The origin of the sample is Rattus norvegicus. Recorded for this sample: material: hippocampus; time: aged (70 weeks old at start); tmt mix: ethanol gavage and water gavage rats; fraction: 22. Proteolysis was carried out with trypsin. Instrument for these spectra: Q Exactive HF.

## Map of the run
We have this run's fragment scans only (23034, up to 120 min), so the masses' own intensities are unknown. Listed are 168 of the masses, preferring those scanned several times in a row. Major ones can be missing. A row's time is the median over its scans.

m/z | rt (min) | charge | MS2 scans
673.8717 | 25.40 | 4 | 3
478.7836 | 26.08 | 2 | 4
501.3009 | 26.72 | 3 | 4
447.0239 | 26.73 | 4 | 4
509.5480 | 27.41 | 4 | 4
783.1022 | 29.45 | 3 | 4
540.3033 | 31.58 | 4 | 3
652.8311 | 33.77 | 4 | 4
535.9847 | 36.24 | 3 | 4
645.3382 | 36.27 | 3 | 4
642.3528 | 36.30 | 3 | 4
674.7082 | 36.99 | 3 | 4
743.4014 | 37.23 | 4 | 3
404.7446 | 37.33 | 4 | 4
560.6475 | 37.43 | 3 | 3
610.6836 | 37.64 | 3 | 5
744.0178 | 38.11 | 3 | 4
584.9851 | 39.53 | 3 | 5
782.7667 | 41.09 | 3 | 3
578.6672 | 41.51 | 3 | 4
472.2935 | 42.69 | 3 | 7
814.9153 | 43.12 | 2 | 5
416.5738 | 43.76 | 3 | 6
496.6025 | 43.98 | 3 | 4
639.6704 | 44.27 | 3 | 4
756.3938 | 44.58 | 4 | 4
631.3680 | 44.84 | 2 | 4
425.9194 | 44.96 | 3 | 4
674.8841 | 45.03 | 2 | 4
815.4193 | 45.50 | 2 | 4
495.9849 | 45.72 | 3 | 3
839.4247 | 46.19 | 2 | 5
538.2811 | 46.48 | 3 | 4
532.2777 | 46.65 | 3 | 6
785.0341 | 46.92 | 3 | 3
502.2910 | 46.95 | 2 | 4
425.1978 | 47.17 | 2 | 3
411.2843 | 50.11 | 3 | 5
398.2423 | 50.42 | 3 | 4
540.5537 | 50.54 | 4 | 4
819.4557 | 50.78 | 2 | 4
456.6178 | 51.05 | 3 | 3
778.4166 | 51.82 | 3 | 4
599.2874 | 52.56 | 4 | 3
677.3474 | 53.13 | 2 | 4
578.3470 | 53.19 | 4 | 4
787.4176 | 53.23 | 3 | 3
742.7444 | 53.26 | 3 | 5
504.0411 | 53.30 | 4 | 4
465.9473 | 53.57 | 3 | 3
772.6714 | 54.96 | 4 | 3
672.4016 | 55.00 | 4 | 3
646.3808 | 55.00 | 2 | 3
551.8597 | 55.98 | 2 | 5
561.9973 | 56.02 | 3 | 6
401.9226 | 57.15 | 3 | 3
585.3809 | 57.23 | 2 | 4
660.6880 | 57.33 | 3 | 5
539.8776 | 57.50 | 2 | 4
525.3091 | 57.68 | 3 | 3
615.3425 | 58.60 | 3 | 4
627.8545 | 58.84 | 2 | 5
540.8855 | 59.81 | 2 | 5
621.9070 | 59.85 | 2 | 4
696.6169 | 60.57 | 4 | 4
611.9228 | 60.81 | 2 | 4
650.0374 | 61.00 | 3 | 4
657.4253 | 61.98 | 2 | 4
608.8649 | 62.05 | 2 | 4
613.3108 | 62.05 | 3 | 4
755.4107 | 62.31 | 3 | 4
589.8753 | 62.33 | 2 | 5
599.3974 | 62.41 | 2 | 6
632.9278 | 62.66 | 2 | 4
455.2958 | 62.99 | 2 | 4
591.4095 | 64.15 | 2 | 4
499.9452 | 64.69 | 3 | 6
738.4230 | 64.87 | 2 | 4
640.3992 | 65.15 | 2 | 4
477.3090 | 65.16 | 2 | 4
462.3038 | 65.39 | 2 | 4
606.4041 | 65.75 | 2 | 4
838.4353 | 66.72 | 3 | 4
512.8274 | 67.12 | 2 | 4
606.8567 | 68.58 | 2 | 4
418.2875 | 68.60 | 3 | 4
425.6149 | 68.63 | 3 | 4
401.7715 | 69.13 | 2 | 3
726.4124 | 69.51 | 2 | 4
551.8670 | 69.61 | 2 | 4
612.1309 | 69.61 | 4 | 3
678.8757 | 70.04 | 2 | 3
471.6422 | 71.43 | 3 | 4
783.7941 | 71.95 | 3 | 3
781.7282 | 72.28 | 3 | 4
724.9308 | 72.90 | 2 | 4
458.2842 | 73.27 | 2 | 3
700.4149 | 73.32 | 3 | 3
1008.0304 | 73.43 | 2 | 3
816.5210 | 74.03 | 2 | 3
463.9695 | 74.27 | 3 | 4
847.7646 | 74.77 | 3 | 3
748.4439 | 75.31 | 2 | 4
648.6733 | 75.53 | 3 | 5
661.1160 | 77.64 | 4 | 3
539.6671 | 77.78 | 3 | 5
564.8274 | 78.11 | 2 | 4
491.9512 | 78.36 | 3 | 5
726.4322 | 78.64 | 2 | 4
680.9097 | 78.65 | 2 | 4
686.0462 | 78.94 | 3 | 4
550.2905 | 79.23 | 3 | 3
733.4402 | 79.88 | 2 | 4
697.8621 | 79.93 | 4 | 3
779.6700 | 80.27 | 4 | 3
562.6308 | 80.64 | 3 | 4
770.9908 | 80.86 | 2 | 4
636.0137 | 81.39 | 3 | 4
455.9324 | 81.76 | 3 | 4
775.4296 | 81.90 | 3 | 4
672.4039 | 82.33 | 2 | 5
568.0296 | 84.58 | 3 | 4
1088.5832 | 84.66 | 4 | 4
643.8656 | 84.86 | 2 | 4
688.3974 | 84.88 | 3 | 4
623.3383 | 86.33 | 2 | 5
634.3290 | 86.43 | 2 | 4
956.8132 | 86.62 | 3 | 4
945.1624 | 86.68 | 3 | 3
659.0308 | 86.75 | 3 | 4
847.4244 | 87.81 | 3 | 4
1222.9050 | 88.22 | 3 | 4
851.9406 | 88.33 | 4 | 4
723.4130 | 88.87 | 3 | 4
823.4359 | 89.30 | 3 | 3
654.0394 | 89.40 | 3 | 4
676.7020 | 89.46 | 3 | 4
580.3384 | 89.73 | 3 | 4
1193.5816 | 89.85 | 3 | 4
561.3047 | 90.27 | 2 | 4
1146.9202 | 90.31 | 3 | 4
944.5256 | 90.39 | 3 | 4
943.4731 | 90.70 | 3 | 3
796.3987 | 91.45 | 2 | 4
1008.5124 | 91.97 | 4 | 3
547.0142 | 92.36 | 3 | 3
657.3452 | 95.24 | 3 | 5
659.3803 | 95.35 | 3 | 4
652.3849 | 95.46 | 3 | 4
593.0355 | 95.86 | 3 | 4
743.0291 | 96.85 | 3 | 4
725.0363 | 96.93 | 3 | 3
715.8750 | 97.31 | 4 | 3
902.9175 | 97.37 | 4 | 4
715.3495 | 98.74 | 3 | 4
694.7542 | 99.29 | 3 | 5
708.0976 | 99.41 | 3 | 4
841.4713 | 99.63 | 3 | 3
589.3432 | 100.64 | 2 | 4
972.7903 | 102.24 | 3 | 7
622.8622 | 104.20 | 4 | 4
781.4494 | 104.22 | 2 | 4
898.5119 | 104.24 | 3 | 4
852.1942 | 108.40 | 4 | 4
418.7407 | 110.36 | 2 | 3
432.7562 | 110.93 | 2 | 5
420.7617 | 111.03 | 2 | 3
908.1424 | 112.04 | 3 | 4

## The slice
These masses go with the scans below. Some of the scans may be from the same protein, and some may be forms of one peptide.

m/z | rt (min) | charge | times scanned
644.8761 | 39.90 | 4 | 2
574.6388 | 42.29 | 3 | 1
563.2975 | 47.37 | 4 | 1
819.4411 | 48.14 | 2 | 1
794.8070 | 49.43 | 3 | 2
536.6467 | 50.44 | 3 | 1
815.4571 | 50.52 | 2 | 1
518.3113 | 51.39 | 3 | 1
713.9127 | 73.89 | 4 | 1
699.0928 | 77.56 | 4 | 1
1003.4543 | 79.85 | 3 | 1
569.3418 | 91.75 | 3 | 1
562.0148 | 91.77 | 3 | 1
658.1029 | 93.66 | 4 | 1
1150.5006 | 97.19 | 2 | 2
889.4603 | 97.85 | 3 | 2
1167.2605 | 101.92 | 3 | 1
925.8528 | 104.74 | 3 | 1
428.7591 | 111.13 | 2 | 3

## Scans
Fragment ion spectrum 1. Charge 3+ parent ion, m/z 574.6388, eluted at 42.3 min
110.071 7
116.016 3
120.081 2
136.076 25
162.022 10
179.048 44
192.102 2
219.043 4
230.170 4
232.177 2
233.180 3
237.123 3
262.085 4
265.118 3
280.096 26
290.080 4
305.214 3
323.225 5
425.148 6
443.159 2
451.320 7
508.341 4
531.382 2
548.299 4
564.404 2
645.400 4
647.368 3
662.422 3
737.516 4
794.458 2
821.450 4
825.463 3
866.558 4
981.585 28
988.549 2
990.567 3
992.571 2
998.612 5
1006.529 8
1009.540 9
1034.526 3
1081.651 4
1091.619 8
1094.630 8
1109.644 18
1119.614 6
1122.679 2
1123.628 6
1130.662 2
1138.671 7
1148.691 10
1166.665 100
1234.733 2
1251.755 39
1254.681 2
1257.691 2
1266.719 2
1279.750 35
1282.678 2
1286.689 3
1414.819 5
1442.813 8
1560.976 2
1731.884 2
Ion assignments:
179.048  y1
280.096  y2
443.159  y3
737.516  b1
866.558  b2
981.585  b3
1109.644  b4
1166.665  b5
1279.750  b6
1442.813  b7
262.085  y2-H2O
425.148  y3-H2O
1081.651  a4
1138.671  a5
1251.755  a6
1414.819  a7
237.123  int. YT-CO
265.118  int. YT
136.076  imm(Y)
305.214  intact tag
Best candidate: (tmtpro)-K(tmtpro)EDQGIYTC(cam) - confident, 99%
From: Neurofascin (Nfasc, P97685)

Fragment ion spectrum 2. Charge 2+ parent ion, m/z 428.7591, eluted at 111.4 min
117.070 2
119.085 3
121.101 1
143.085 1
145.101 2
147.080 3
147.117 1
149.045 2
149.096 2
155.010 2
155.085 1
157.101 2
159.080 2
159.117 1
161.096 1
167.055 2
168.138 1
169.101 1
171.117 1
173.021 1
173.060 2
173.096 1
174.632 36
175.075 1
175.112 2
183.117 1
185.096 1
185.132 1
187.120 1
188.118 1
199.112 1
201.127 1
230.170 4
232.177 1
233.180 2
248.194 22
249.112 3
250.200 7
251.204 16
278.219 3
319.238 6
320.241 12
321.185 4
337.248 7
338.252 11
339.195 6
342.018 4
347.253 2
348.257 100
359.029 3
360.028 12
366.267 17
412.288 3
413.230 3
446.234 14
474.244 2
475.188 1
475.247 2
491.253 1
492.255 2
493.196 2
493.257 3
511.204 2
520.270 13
Ion assignments: no assignments
Best candidate: no reliable match

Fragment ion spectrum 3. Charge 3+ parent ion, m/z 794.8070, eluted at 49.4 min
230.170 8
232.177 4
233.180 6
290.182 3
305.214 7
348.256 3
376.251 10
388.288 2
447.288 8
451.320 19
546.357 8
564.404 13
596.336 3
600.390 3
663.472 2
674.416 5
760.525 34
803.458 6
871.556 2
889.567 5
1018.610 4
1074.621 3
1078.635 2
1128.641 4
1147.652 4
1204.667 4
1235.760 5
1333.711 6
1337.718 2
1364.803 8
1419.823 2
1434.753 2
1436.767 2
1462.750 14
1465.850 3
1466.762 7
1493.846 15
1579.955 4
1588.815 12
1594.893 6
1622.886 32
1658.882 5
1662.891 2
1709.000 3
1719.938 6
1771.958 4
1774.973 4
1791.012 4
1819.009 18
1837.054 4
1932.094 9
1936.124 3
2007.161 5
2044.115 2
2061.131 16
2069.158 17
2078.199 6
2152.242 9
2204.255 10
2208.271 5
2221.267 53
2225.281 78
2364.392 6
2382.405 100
Ion assignments:
451.320  y1
564.404  y2
663.472  y3
760.525  y4
889.567  y5
1018.610  y6
1147.652  y7
1579.955  y8
1709.000  y9
1837.054  y10
1936.124  y11
2007.161  y12
376.251  b1
447.288  b2
546.357  b3
674.416  b4
803.458  b5
1235.760  b6
1364.803  b7
1493.846  b8
1622.886  b9
1719.938  b10
1819.009  b11
1932.094  b12
871.556  y5-H2O
348.256  a1
1465.850  a8
1594.893  a9
1791.012  a11
2382.405  prec
305.214  intact tag
Best candidate: (tmtpro)-AAVQEK(tmtpro)EEEPVIK(tmtpro) - confident, 99%
From: Autophagy related 2B (Atg2b, F1MAF8)

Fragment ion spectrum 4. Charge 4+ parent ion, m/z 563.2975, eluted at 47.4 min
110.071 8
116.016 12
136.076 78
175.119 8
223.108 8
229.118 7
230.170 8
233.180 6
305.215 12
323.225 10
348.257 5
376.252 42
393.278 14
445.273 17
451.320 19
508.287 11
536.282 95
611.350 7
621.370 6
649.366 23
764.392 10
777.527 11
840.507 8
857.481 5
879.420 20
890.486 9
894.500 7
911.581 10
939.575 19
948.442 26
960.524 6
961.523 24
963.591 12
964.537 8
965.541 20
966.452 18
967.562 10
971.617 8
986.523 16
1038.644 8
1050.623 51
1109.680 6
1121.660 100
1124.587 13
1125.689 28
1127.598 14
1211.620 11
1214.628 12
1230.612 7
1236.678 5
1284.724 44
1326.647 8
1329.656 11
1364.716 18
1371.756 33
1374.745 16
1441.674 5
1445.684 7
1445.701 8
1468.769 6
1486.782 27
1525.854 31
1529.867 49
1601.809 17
Ion assignments:
175.119  y1
777.527  y4
963.591  y6
1050.623  y7
1121.660  y8
1284.724  y9
1371.756  y10
1486.782  y11
1601.809  y12
376.252  b1
536.282  b2
649.366  b3
764.392  b4
879.420  b5
966.452  b6
445.273  y5-NH3^2+
1468.769  y11-H2O
948.442  b6-H2O
348.257  a1
508.287  a2
621.370  a3
229.118  int. LD
136.076  imm(Y)
305.215  intact tag
Best candidate: (tmtpro)-AC(cam)LDDSYASGEGLK(tmtpro)R - confident, 99%
From: IQ motif and SEC7 domain-containing protein 1 (Iqsec1, A0A0G2JUG7)

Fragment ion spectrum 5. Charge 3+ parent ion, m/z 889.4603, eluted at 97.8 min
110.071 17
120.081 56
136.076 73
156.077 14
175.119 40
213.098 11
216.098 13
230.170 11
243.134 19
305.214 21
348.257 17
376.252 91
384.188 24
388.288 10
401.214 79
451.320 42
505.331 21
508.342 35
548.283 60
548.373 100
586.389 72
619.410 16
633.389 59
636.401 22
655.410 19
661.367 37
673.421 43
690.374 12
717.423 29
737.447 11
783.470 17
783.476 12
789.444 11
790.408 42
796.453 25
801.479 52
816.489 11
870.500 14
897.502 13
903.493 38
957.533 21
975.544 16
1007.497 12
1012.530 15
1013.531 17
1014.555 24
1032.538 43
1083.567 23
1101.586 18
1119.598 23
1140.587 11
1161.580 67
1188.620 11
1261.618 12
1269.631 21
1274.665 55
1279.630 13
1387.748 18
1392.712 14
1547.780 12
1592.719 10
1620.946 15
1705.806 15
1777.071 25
Ion assignments:
175.119  y1
401.214  y3
548.283  y4
661.367  y5
790.408  y6
903.493  y7
1032.538  y8
1161.580  y9
1274.665  y10
1387.748  y11
1547.780  y12
376.252  b1
586.389  b3
673.421  b4
801.479  b5
975.544  b7
1119.598  b9
1279.630  b10
1392.712  b11
384.188  y3-NH3
655.410  b4-H2O
783.470  b5-H2O
870.500  b6-H2O
957.533  b7-H2O
1014.555  b8-H2O
1101.586  b9-H2O
1261.618  b10-H2O
348.257  a1
216.098  int. SQ
243.134  int. LE
120.081  imm(F)
305.214  intact tag
Best candidate: (tmtpro)-APLSQSSGSC(cam)LLEEIELFPER - confident, 99%
From: Semaphorin-5A (Sema5a, D3ZTD8)

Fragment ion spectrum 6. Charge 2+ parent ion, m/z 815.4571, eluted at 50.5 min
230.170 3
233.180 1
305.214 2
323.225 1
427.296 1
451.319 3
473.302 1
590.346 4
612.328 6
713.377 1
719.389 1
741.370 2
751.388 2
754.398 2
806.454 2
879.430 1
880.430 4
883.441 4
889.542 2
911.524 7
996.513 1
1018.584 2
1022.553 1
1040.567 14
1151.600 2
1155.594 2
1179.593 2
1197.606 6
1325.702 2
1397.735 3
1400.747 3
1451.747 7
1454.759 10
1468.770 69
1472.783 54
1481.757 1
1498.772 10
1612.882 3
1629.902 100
Ion assignments:
451.319  y1
889.542  y6
1040.567  y7
1155.594  y8
590.346  b3
741.370  b4
1179.593  b9
1022.553  y7-H2O
713.377  a4
1151.600  a9
806.454  prec-H2O^2+
1629.902  prec
305.214  intact tag
Best candidate: (tmtpro)-GIDEGPNGLK(tmtpro), carrying a sodium ion in place of a proton (+21.982 Da) at an undetermined site - possible, 40%
From: Glycerol-3-phosphate dehydrogenase [NAD(+)], cytoplasmic (Gpd1, O35077), if the peptide is right

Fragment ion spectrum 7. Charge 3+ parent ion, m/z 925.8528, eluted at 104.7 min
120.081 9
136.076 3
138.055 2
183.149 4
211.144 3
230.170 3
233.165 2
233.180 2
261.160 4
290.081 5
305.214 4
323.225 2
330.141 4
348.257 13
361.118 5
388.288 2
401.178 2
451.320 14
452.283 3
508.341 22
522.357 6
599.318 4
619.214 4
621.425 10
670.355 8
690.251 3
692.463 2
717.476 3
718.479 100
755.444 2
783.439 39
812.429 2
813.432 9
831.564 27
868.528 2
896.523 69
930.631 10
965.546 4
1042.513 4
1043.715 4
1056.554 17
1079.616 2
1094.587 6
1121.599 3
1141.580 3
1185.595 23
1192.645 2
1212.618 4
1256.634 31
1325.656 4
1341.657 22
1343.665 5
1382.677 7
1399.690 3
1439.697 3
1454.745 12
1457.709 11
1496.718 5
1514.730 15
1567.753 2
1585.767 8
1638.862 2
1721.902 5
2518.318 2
Ion assignments:
451.320  y1
508.341  y2
621.425  y3
718.479  y4
831.564  y5
930.631  y6
1043.715  y7
522.357  y7^2+
452.283  b1
599.318  b2
670.355  b3
783.439  b4
896.523  b5
1056.554  b6
1185.595  b7
1256.634  b8
1343.665  b9
1457.709  b11
1514.730  b12
1585.767  b13
1121.599  b7-CH4SO
1325.656  b9-H2O
1382.677  b10-H2O
1439.697  b11-H2O
1496.718  b12-H2O
1567.753  b13-H2O
755.444  a4
868.528  a5
183.149  int. LP-CO
211.144  int. LP
233.165  int. FL-CO
261.160  int. FL
290.081  int. C(cam)E
361.118  int. C(cam)EA
120.081  imm(F)
305.214  intact tag
Best candidate: (tmtpro)-FM(ox)ALIC(cam)EASGGGAFLVLPLGK(tmtpro) - confident, 99%
From: Coronin-1A (Coro1a, Q91ZN1)

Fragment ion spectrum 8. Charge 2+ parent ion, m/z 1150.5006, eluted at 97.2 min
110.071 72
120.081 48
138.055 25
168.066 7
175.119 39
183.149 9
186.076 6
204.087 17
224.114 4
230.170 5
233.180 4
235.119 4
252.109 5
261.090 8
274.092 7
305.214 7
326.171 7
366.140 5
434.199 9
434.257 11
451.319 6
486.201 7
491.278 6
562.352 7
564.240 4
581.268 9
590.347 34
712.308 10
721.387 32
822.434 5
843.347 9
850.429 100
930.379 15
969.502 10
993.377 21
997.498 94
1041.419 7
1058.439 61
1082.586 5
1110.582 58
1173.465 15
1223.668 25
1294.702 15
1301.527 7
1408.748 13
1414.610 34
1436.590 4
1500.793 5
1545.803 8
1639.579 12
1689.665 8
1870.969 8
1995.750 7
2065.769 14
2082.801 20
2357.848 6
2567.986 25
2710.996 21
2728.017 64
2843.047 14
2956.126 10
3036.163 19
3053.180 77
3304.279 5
Ion assignments: no assignments
Best candidate: unassigned

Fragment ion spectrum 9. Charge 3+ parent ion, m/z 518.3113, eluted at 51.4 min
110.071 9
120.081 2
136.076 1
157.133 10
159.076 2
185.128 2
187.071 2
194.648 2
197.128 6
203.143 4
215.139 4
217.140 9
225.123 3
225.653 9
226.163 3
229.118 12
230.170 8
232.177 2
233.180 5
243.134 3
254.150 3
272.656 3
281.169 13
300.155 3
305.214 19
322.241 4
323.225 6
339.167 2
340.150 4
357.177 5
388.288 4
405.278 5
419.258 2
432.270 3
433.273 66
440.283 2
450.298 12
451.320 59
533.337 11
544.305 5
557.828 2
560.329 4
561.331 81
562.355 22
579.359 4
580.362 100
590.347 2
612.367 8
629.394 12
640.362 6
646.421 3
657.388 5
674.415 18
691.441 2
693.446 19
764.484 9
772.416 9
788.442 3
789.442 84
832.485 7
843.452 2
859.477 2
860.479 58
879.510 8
Ion assignments:
451.320  y1
226.163  y1^2+
580.362  y2
693.446  y3
764.484  y4
879.510  y5
433.273  b1
561.331  b2
674.415  b3
789.442  b4
860.479  b5
562.355  y2-H2O
544.305  b2-NH3
657.388  b3-NH3
772.416  b4-NH3
843.452  b5-NH3
405.278  a1
533.337  a2
646.421  a3
832.485  a5
157.133  int. AI-CO
159.076  int. DA-CO
185.128  int. AI
187.071  int. DA
215.139  int. IE-CO
225.123  int. IE-H2O
229.118  int. LD
243.134  int. IE
300.155  int. LDA
357.177  int. QLD
305.214  intact tag
Best candidate: (tmtpro)-QQLDAIEK(tmtpro) - confident, 99%
From: Coiled-coil domain-containing protein 91 (Ccdc91, Q6AY97)

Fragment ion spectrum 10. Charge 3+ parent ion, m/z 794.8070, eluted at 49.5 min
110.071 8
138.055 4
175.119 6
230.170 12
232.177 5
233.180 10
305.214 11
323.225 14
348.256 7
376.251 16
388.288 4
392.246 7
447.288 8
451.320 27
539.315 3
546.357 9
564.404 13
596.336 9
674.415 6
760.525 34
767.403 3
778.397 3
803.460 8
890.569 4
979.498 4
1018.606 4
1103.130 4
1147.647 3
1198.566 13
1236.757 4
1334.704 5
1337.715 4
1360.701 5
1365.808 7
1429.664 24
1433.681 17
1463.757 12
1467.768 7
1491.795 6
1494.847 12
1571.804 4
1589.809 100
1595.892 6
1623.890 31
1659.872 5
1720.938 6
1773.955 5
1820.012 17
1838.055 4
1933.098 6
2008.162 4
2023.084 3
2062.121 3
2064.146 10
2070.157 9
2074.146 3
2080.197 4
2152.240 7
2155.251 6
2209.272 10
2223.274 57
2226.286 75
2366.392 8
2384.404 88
The same precursor as scan 3 and at about the same time. The peaks in common include scan 3's b3, b4, b5, y1, y2, y4, y6 and y7.
Ion assignments:
451.320  y1
564.404  y2
760.525  y4
1018.606  y6
1147.647  y7
376.251  b1
447.288  b2
546.357  b3
674.415  b4
803.460  b5
1820.012  y10-NH3
348.256  a1
305.214  intact tag
Best candidate: (tmtpro)-AAVQEK(tmtpro)EEEPVIK(tmtpro) - confident, 99%
From: Autophagy related 2B (Atg2b, F1MAF8)

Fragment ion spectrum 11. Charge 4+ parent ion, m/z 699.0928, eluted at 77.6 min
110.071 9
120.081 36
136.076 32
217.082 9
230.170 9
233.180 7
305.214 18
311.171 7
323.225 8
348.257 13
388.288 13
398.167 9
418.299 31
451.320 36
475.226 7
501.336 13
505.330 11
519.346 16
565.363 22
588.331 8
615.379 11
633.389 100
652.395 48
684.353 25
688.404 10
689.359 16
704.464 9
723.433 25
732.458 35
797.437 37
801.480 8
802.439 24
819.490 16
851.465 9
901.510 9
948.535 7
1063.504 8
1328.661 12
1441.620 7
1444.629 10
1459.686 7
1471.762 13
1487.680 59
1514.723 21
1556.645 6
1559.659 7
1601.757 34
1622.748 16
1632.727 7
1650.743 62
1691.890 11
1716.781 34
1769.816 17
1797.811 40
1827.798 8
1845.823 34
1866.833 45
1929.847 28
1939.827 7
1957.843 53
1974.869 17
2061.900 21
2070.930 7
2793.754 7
Ion assignments:
451.320  y1
565.363  y2
652.395  y3
723.433  y4
1514.723  y10
1601.757  y11
1716.781  y12
1845.823  y13
1974.869  y14
2061.900  y15
418.299  b1
519.346  b2
633.389  b3
732.458  b4
819.490  b5
948.535  b6
1487.680  b11
1650.743  b12
1797.811  b13
1957.843  b14
2070.930  b15
501.336  b2-H2O
615.379  b3-H2O
801.480  b5-H2O
1632.727  b12-H2O
1939.827  b14-H2O
704.464  a4
1459.686  a11
1622.748  a12
1769.816  a13
1929.847  a14
217.082  int. SE
120.081  imm(F)
136.076  imm(Y)
305.214  intact tag
Best candidate: (tmtpro)-ITNVSEEDSGEYFC(cam)LASNK(tmtpro) + a sodium ion in place of a proton (+21.982 Da) (site open) - probable, 90%
From: Neurofascin (Nfasc, P97685)

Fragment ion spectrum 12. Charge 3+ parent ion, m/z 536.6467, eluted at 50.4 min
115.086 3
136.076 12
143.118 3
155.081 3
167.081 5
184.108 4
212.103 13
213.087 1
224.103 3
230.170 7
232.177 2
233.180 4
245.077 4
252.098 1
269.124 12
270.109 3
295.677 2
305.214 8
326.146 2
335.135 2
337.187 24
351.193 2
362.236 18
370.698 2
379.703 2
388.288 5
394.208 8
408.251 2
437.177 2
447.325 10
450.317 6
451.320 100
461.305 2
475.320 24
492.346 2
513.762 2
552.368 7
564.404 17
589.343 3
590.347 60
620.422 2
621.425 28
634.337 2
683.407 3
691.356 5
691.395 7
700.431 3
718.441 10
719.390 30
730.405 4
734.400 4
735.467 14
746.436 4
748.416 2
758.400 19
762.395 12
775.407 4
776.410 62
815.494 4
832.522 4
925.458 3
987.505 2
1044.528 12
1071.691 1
Ion assignments:
451.320  y1
564.404  y2
621.425  y3
735.467  y4
832.522  y5
362.236  b1
475.320  b2
590.347  b3
719.390  b4
776.410  b5
987.505  b7
1044.528  b8
718.441  y4-NH3
815.494  y5-NH3
408.251  y5-NH3^2+
758.400  b5-H2O
447.325  a2
691.395  a4
748.416  a5
155.081  int. GP
184.108  int. PN-CO
212.103  int. PN
245.077  int. DE
269.124  int. GPN
326.146  int. GPNG
305.214  intact tag
Best candidate: (tmtpro)-GIDEGPNGLK(tmtpro) - confident, 99%
From: Glycerol-3-phosphate dehydrogenase [NAD(+)], cytoplasmic (Gpd1, O35077)

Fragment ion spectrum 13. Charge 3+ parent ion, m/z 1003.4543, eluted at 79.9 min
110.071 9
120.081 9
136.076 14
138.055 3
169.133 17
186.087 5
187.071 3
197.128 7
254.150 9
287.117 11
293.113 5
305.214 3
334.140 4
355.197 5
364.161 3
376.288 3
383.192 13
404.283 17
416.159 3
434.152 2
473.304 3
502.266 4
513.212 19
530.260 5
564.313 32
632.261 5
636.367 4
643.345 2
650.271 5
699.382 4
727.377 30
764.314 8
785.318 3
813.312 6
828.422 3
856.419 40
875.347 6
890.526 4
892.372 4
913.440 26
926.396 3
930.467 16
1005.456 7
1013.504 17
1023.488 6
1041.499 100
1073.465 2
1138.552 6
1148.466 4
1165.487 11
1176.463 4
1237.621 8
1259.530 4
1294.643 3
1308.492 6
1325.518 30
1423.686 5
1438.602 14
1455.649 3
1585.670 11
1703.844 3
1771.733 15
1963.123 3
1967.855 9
Ion assignments:
287.117  y2
416.159  y3
513.212  y4
650.271  y5
764.314  y6
892.372  y7
1005.456  y8
1165.487  y9
1325.518  y10
1438.602  y11
1585.670  y12
1771.733  y14
1967.855  y16
404.283  b1
564.313  b2
727.377  b3
856.419  b4
913.440  b5
1041.499  b6
1138.552  b7
1237.621  b8
1294.643  b9
1423.686  b10
632.261  y5-H2O
875.347  y7-NH3
1148.466  y9-NH3
1308.492  y10-NH3
1023.488  b6-H2O
376.288  a1
699.382  a3
828.422  a4
1013.504  a6
169.133  int. PV-CO
186.087  int. GQ
187.071  int. EG
197.128  int. PV
254.150  int. PVG
293.113  int. YE
334.140  int. GEF
364.161  int. HPE
383.192  int. PVGE
434.152  int. IC(cam)C(cam)
530.260  int. PVGEF
643.345  int. PVGEFI
110.071  imm(H)
120.081  imm(F)
136.076  imm(Y)
305.214  intact tag
Best candidate: (tmtpro)-VC(cam)YEGQPVGEFIC(cam)C(cam)LQNHPEHM - confident, 99%
From: Glycerol-3-phosphate dehydrogenase [NAD(+)], cytoplasmic (Gpd1, O35077)

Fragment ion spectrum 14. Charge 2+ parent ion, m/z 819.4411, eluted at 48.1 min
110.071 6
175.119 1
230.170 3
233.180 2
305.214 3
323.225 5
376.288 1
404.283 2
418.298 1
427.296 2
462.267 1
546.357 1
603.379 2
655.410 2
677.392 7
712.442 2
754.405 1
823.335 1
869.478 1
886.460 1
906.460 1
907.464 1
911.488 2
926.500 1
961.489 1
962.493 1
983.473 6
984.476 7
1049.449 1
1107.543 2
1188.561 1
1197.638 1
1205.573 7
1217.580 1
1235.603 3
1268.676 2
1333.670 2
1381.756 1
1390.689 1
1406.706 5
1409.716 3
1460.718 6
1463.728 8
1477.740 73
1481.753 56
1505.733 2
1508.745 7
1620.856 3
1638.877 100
Ion assignments:
655.410  y3
404.283  b1
603.379  b3
754.405  b4
983.473  b6
1217.580  y8-NH3
376.288  a1
305.214  intact tag
984.476  b6 isotope
Best candidate: (tmtpro)-VQAENDFGK(tmtpro), carrying a sodium ion in place of a proton (+21.982 Da) at an undetermined site - possible, 40%
From: Neurofascin (Nfasc, P97685), if the peptide is right

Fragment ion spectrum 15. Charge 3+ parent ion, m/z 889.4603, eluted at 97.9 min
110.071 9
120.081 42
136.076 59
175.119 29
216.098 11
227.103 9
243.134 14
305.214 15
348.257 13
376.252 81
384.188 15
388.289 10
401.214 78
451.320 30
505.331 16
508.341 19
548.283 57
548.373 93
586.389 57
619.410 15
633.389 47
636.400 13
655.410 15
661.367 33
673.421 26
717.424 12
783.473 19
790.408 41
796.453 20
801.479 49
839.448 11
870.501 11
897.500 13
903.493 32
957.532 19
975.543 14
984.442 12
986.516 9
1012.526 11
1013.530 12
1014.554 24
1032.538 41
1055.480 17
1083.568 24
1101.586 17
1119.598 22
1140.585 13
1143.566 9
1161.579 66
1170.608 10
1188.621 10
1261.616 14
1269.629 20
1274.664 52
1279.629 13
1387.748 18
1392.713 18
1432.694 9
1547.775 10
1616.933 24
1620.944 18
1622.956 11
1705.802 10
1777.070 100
The same precursor as scan 5 and at about the same time. Recurring here: that scan's y5, y6, y7, y8, y9, y10, y11 and y12.
Ion assignments:
175.119  y1
401.214  y3
548.283  y4
661.367  y5
790.408  y6
903.493  y7
1032.538  y8
1161.579  y9
1274.664  y10
1387.748  y11
1547.775  y12
376.252  b1
586.389  b3
673.421  b4
801.479  b5
975.543  b7
1119.598  b9
1279.629  b10
1392.713  b11
384.188  y3-NH3
1143.566  y9-H2O
655.410  b4-H2O
783.473  b5-H2O
870.501  b6-H2O
957.532  b7-H2O
1014.554  b8-H2O
1101.586  b9-H2O
1261.616  b10-H2O
348.257  a1
216.098  int. SQ
227.103  int. PE
243.134  int. LE
120.081  imm(F)
305.214  intact tag
Best candidate: (tmtpro)-APLSQSSGSC(cam)LLEEIELFPER - confident, 99%
From: Semaphorin-5A (Sema5a, D3ZTD8)

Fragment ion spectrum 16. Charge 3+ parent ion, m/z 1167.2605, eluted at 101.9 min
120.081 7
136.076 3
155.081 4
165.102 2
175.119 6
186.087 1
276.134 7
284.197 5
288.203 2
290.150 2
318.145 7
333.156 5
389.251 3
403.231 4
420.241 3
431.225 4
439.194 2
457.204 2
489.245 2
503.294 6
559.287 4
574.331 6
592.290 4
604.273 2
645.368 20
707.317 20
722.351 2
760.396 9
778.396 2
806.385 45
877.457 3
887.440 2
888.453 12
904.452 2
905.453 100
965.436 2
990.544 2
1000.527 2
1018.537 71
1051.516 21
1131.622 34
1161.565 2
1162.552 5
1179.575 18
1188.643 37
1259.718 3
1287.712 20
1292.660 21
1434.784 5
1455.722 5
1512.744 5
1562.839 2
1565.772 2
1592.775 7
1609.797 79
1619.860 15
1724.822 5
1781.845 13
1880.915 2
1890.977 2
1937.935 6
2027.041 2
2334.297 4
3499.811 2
Ion assignments:
175.119  y1
288.203  y2
389.251  y3
503.294  y4
574.331  y5
645.368  y6
760.396  y7
888.453  y8
1051.516  y9
1179.575  y10
1292.660  y11
1455.722  y12
1512.744  y13
1609.797  y14
1724.822  y15
1781.845  y16
1880.915  y17
1937.935  y18
420.241  b1
592.290  b3
707.317  b4
806.385  b5
905.453  b6
1018.537  b7
1131.622  b8
1188.643  b9
1287.712  b10
1434.784  b11
1562.839  b12
1619.860  b13
1890.977  b16
1162.552  y10-NH3
1592.775  y14-NH3
887.440  b6-H2O
1000.527  b7-H2O
2027.041  b18-H2O
877.457  a6
990.544  a7
1259.718  a10
155.081  int. PG
186.087  int. QG
276.134  int. FQ
284.197  int. ILG
318.145  int. PGY
333.156  int. FQG
559.287  int. PGYLQ
722.351  int. PGYLQY
120.081  imm(F)
136.076  imm(Y)
Best candidate: (tmtpro)-DGDDVVILGVFQGVGDPGYLQYQDAANTLR - confident, 99%
From: Protein disulfide-isomerase A4 (Pdia4, P38659)

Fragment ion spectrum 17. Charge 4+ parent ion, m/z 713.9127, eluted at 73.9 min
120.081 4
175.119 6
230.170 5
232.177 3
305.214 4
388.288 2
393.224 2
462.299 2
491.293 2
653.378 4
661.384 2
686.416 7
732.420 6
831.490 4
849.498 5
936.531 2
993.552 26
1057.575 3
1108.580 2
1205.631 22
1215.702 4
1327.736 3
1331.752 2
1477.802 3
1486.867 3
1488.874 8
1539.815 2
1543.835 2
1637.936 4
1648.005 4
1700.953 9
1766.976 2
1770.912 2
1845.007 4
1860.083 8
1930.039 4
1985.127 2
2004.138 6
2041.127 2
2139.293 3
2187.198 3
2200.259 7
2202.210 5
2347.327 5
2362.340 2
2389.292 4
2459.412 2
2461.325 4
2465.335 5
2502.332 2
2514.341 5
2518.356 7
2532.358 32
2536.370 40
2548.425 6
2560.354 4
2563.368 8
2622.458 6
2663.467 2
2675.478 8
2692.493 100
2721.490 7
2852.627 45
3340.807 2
Ion assignments:
175.119  y1
393.224  y3
653.378  y5
849.498  y7
936.531  y8
993.552  y9
1108.580  y10
1205.631  y11
1637.936  y12
1766.976  y13
1930.039  y14
2362.340  y15
491.293  b1
462.299  b2^2+
1215.702  b4
1648.005  b5
1860.083  b7
2004.138  b9
2200.259  b11
2347.327  b12
2852.627  prec
120.081  imm(F)
305.214  intact tag
Best candidate: (tmtpro)-WK(tmtpro)YEK(tmtpro)PDGSPVFIAFR - confident, 99%
From: CD166 antigen (Alcam, O35112)

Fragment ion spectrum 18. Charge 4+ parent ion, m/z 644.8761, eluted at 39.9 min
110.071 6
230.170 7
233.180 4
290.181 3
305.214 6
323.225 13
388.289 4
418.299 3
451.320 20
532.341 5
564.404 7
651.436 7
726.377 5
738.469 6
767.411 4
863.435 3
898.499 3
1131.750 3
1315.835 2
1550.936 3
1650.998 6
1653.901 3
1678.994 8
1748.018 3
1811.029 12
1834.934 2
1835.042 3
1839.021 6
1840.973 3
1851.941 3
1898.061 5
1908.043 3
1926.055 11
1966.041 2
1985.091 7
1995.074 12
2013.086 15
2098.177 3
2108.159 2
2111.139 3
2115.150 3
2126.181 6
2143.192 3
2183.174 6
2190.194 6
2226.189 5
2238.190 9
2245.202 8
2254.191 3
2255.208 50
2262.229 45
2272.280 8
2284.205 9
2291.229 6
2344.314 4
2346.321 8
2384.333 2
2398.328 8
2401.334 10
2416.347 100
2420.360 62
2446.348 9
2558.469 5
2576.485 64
Ion assignments:
451.320  y1
564.404  y2
651.436  y3
738.469  y4
898.499  y5
1550.936  b9
1678.994  b10
1839.021  b11
1926.055  b12
2013.086  b13
2126.181  b14
1131.750  b5-NH3
1315.835  b7-NH3
1908.043  b12-H2O
1995.074  b13-H2O
2108.159  b14-H2O
1650.998  a10
1811.029  a11
1898.061  a12
1985.091  a13
2098.177  a14
2576.485  prec
305.214  intact tag
Best candidate: (tmtpro)-K(tmtpro)GVVRPSMSQC(cam)SSLK(tmtpro) - probable, 90%
From: IQ motif and SEC7 domain-containing protein 1 (Iqsec1, A0A0G2JUG7)

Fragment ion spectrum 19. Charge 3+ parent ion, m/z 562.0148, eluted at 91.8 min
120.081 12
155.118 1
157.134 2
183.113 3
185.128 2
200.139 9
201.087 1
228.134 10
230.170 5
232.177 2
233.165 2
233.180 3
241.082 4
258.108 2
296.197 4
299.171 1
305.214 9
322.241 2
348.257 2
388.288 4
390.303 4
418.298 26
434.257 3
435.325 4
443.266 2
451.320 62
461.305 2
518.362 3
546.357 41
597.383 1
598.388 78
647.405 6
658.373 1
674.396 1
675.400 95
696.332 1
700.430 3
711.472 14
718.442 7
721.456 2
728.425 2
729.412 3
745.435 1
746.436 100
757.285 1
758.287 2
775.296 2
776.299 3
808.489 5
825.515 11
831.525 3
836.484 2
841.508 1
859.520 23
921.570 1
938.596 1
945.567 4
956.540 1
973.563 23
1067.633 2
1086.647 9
Ion assignments:
451.320  y1
598.388  y2
711.472  y3
825.515  y4
938.596  y5
418.298  b1
546.357  b2
675.400  b3
746.436  b4
859.520  b5
973.563  b6
1086.647  b7
808.489  y4-NH3
921.570  y5-NH3
658.373  b3-NH3
728.425  b4-H2O
729.412  b4-NH3
841.508  b5-H2O
956.540  b6-NH3
390.303  a1
518.362  a2
647.405  a3
718.442  a4
831.525  a5
945.567  a6
157.134  int. AL-CO
185.128  int. AL
200.139  int. LN-CO
201.087  int. EA
228.134  int. LN
258.108  int. QE
299.171  int. ALN
120.081  imm(F)
305.214  intact tag
Best candidate: (tmtpro)-LQEALNLFK(tmtpro) - confident, 99%
From: Guanine nucleotide-binding protein G(s) subunit alpha isoforms XLas (Gnas, Q63803)

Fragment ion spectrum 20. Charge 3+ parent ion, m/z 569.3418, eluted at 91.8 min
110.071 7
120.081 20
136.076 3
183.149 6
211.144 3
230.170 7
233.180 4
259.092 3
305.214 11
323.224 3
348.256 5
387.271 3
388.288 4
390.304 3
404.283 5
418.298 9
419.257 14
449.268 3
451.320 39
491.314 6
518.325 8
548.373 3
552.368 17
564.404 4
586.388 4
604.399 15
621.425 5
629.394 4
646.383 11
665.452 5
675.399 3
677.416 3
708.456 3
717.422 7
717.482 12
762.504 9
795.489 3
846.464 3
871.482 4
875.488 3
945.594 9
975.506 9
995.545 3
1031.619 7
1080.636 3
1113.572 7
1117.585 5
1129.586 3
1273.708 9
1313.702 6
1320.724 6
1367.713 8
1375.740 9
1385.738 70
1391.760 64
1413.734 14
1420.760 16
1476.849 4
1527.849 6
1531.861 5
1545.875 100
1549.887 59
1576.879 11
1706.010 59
Ion assignments: no assignments
Best candidate: no reliable match

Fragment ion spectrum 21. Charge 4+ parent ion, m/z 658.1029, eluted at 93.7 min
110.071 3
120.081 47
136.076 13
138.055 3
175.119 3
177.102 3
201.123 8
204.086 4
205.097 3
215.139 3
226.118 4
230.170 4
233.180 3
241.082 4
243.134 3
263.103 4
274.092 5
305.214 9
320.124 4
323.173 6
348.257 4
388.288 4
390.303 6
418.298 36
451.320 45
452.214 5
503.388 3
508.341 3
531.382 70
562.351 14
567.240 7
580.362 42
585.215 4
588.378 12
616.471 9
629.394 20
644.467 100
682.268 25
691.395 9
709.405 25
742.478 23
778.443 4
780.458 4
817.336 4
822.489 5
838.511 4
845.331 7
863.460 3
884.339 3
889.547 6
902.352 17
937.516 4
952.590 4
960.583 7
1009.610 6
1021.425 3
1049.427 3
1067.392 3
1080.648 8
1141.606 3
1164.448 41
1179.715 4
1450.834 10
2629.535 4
Ion assignments:
451.320  y1
580.362  y2
709.405  y3
822.489  y4
937.516  y5
1141.606  y7
418.298  b1
531.382  b2
644.467  b3
562.351  y2-H2O
691.395  y3-H2O
390.303  a1
503.388  a2
616.471  a3
177.102  int. GF-CO
205.097  int. GF
215.139  int. LE-CO
226.118  int. PQ
243.134  int. LE
263.103  int. FD
320.124  int. GFD
323.173  int. PPQ
452.214  int. PPQE
567.240  int. PPQED
585.215  int. PQEDD
682.268  int. PPQEDD
120.081  imm(F)
136.076  imm(Y)
305.214  intact tag
Best candidate: (tmtpro)-LLIPPQEDDYGFDLEEK(tmtpro) - confident, 99%
From: Phosphatidylinositol 3,4,5-trisphosphate-dependent Rac exchanger 1 protein (Prex1, A0A8I6GLR6)

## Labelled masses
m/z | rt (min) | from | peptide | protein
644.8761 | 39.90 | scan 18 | (tmtpro)-K(tmtpro)GVVRPSMSQC(cam)SSLK(tmtpro) | Iqsec1
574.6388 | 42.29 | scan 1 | (tmtpro)-K(tmtpro)EDQGIYTC(cam) | Nfasc
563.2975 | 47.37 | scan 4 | (tmtpro)-AC(cam)LDDSYASGEGLK(tmtpro)R | Iqsec1
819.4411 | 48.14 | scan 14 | (tmtpro)-VQAENDFGK(tmtpro) + a sodium ion in place of a proton (+21.982 Da) (site open) (only a guess) | Nfasc, if the peptide is right
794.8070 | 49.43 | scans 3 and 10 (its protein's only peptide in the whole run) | (tmtpro)-AAVQEK(tmtpro)EEEPVIK(tmtpro) | Atg2b (rests on one peptide)
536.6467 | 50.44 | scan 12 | (tmtpro)-GIDEGPNGLK(tmtpro) | Gpd1
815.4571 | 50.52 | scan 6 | (tmtpro)-GIDEGPNGLK(tmtpro) and a sodium ion in place of a proton (+21.982 Da), position not fixed by the fragments (only a guess) | Gpd1, if the peptide is right
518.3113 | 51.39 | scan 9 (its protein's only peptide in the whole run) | (tmtpro)-QQLDAIEK(tmtpro) | Ccdc91 (rests on one peptide)
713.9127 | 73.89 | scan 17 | (tmtpro)-WK(tmtpro)YEK(tmtpro)PDGSPVFIAFR | Alcam
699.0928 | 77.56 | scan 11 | (tmtpro)-ITNVSEEDSGEYFC(cam)LASNK(tmtpro) plus a sodium ion in place of a proton (+21.982 Da), site not determined | Nfasc
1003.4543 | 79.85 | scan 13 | (tmtpro)-VC(cam)YEGQPVGEFIC(cam)C(cam)LQNHPEHM | Gpd1
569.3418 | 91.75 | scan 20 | not assigned | -
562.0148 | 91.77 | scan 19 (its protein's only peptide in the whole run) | (tmtpro)-LQEALNLFK(tmtpro) | Gnas (rests on one peptide)
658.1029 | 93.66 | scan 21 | (tmtpro)-LLIPPQEDDYGFDLEEK(tmtpro) | Prex1
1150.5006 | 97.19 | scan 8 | not assigned | -
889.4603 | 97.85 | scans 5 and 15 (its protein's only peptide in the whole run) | (tmtpro)-APLSQSSGSC(cam)LLEEIELFPER | Sema5a (rests on one peptide)
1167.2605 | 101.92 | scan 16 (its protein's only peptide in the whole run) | (tmtpro)-DGDDVVILGVFQGVGDPGYLQYQDAANTLR | Pdia4 (rests on one peptide)
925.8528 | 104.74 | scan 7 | (tmtpro)-FM(ox)ALIC(cam)EASGGGAFLVLPLGK(tmtpro) | Coro1a
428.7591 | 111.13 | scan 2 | not assigned | -

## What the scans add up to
- Scans 1 and 11: 2 peptides of Neurofascin (Nfasc, P97685). These scans cover residues 303-321 and 493-501 of its 1240 residues. Scan 14 may belong here too.
- Scans 4 and 18: 2 peptides of IQ motif and SEC7 domain-containing protein 1 (Iqsec1, A0A0G2JUG7). These scans cover residues 879-893 and 904-918 of its 962 residues.
- Scans 12 and 13: 2 peptides of Glycerol-3-phosphate dehydrogenase [NAD(+)], cytoplasmic (Gpd1, O35077). These scans cover residues 121-130 and 328-349 of its 349 residues. Scan 6 may belong here too.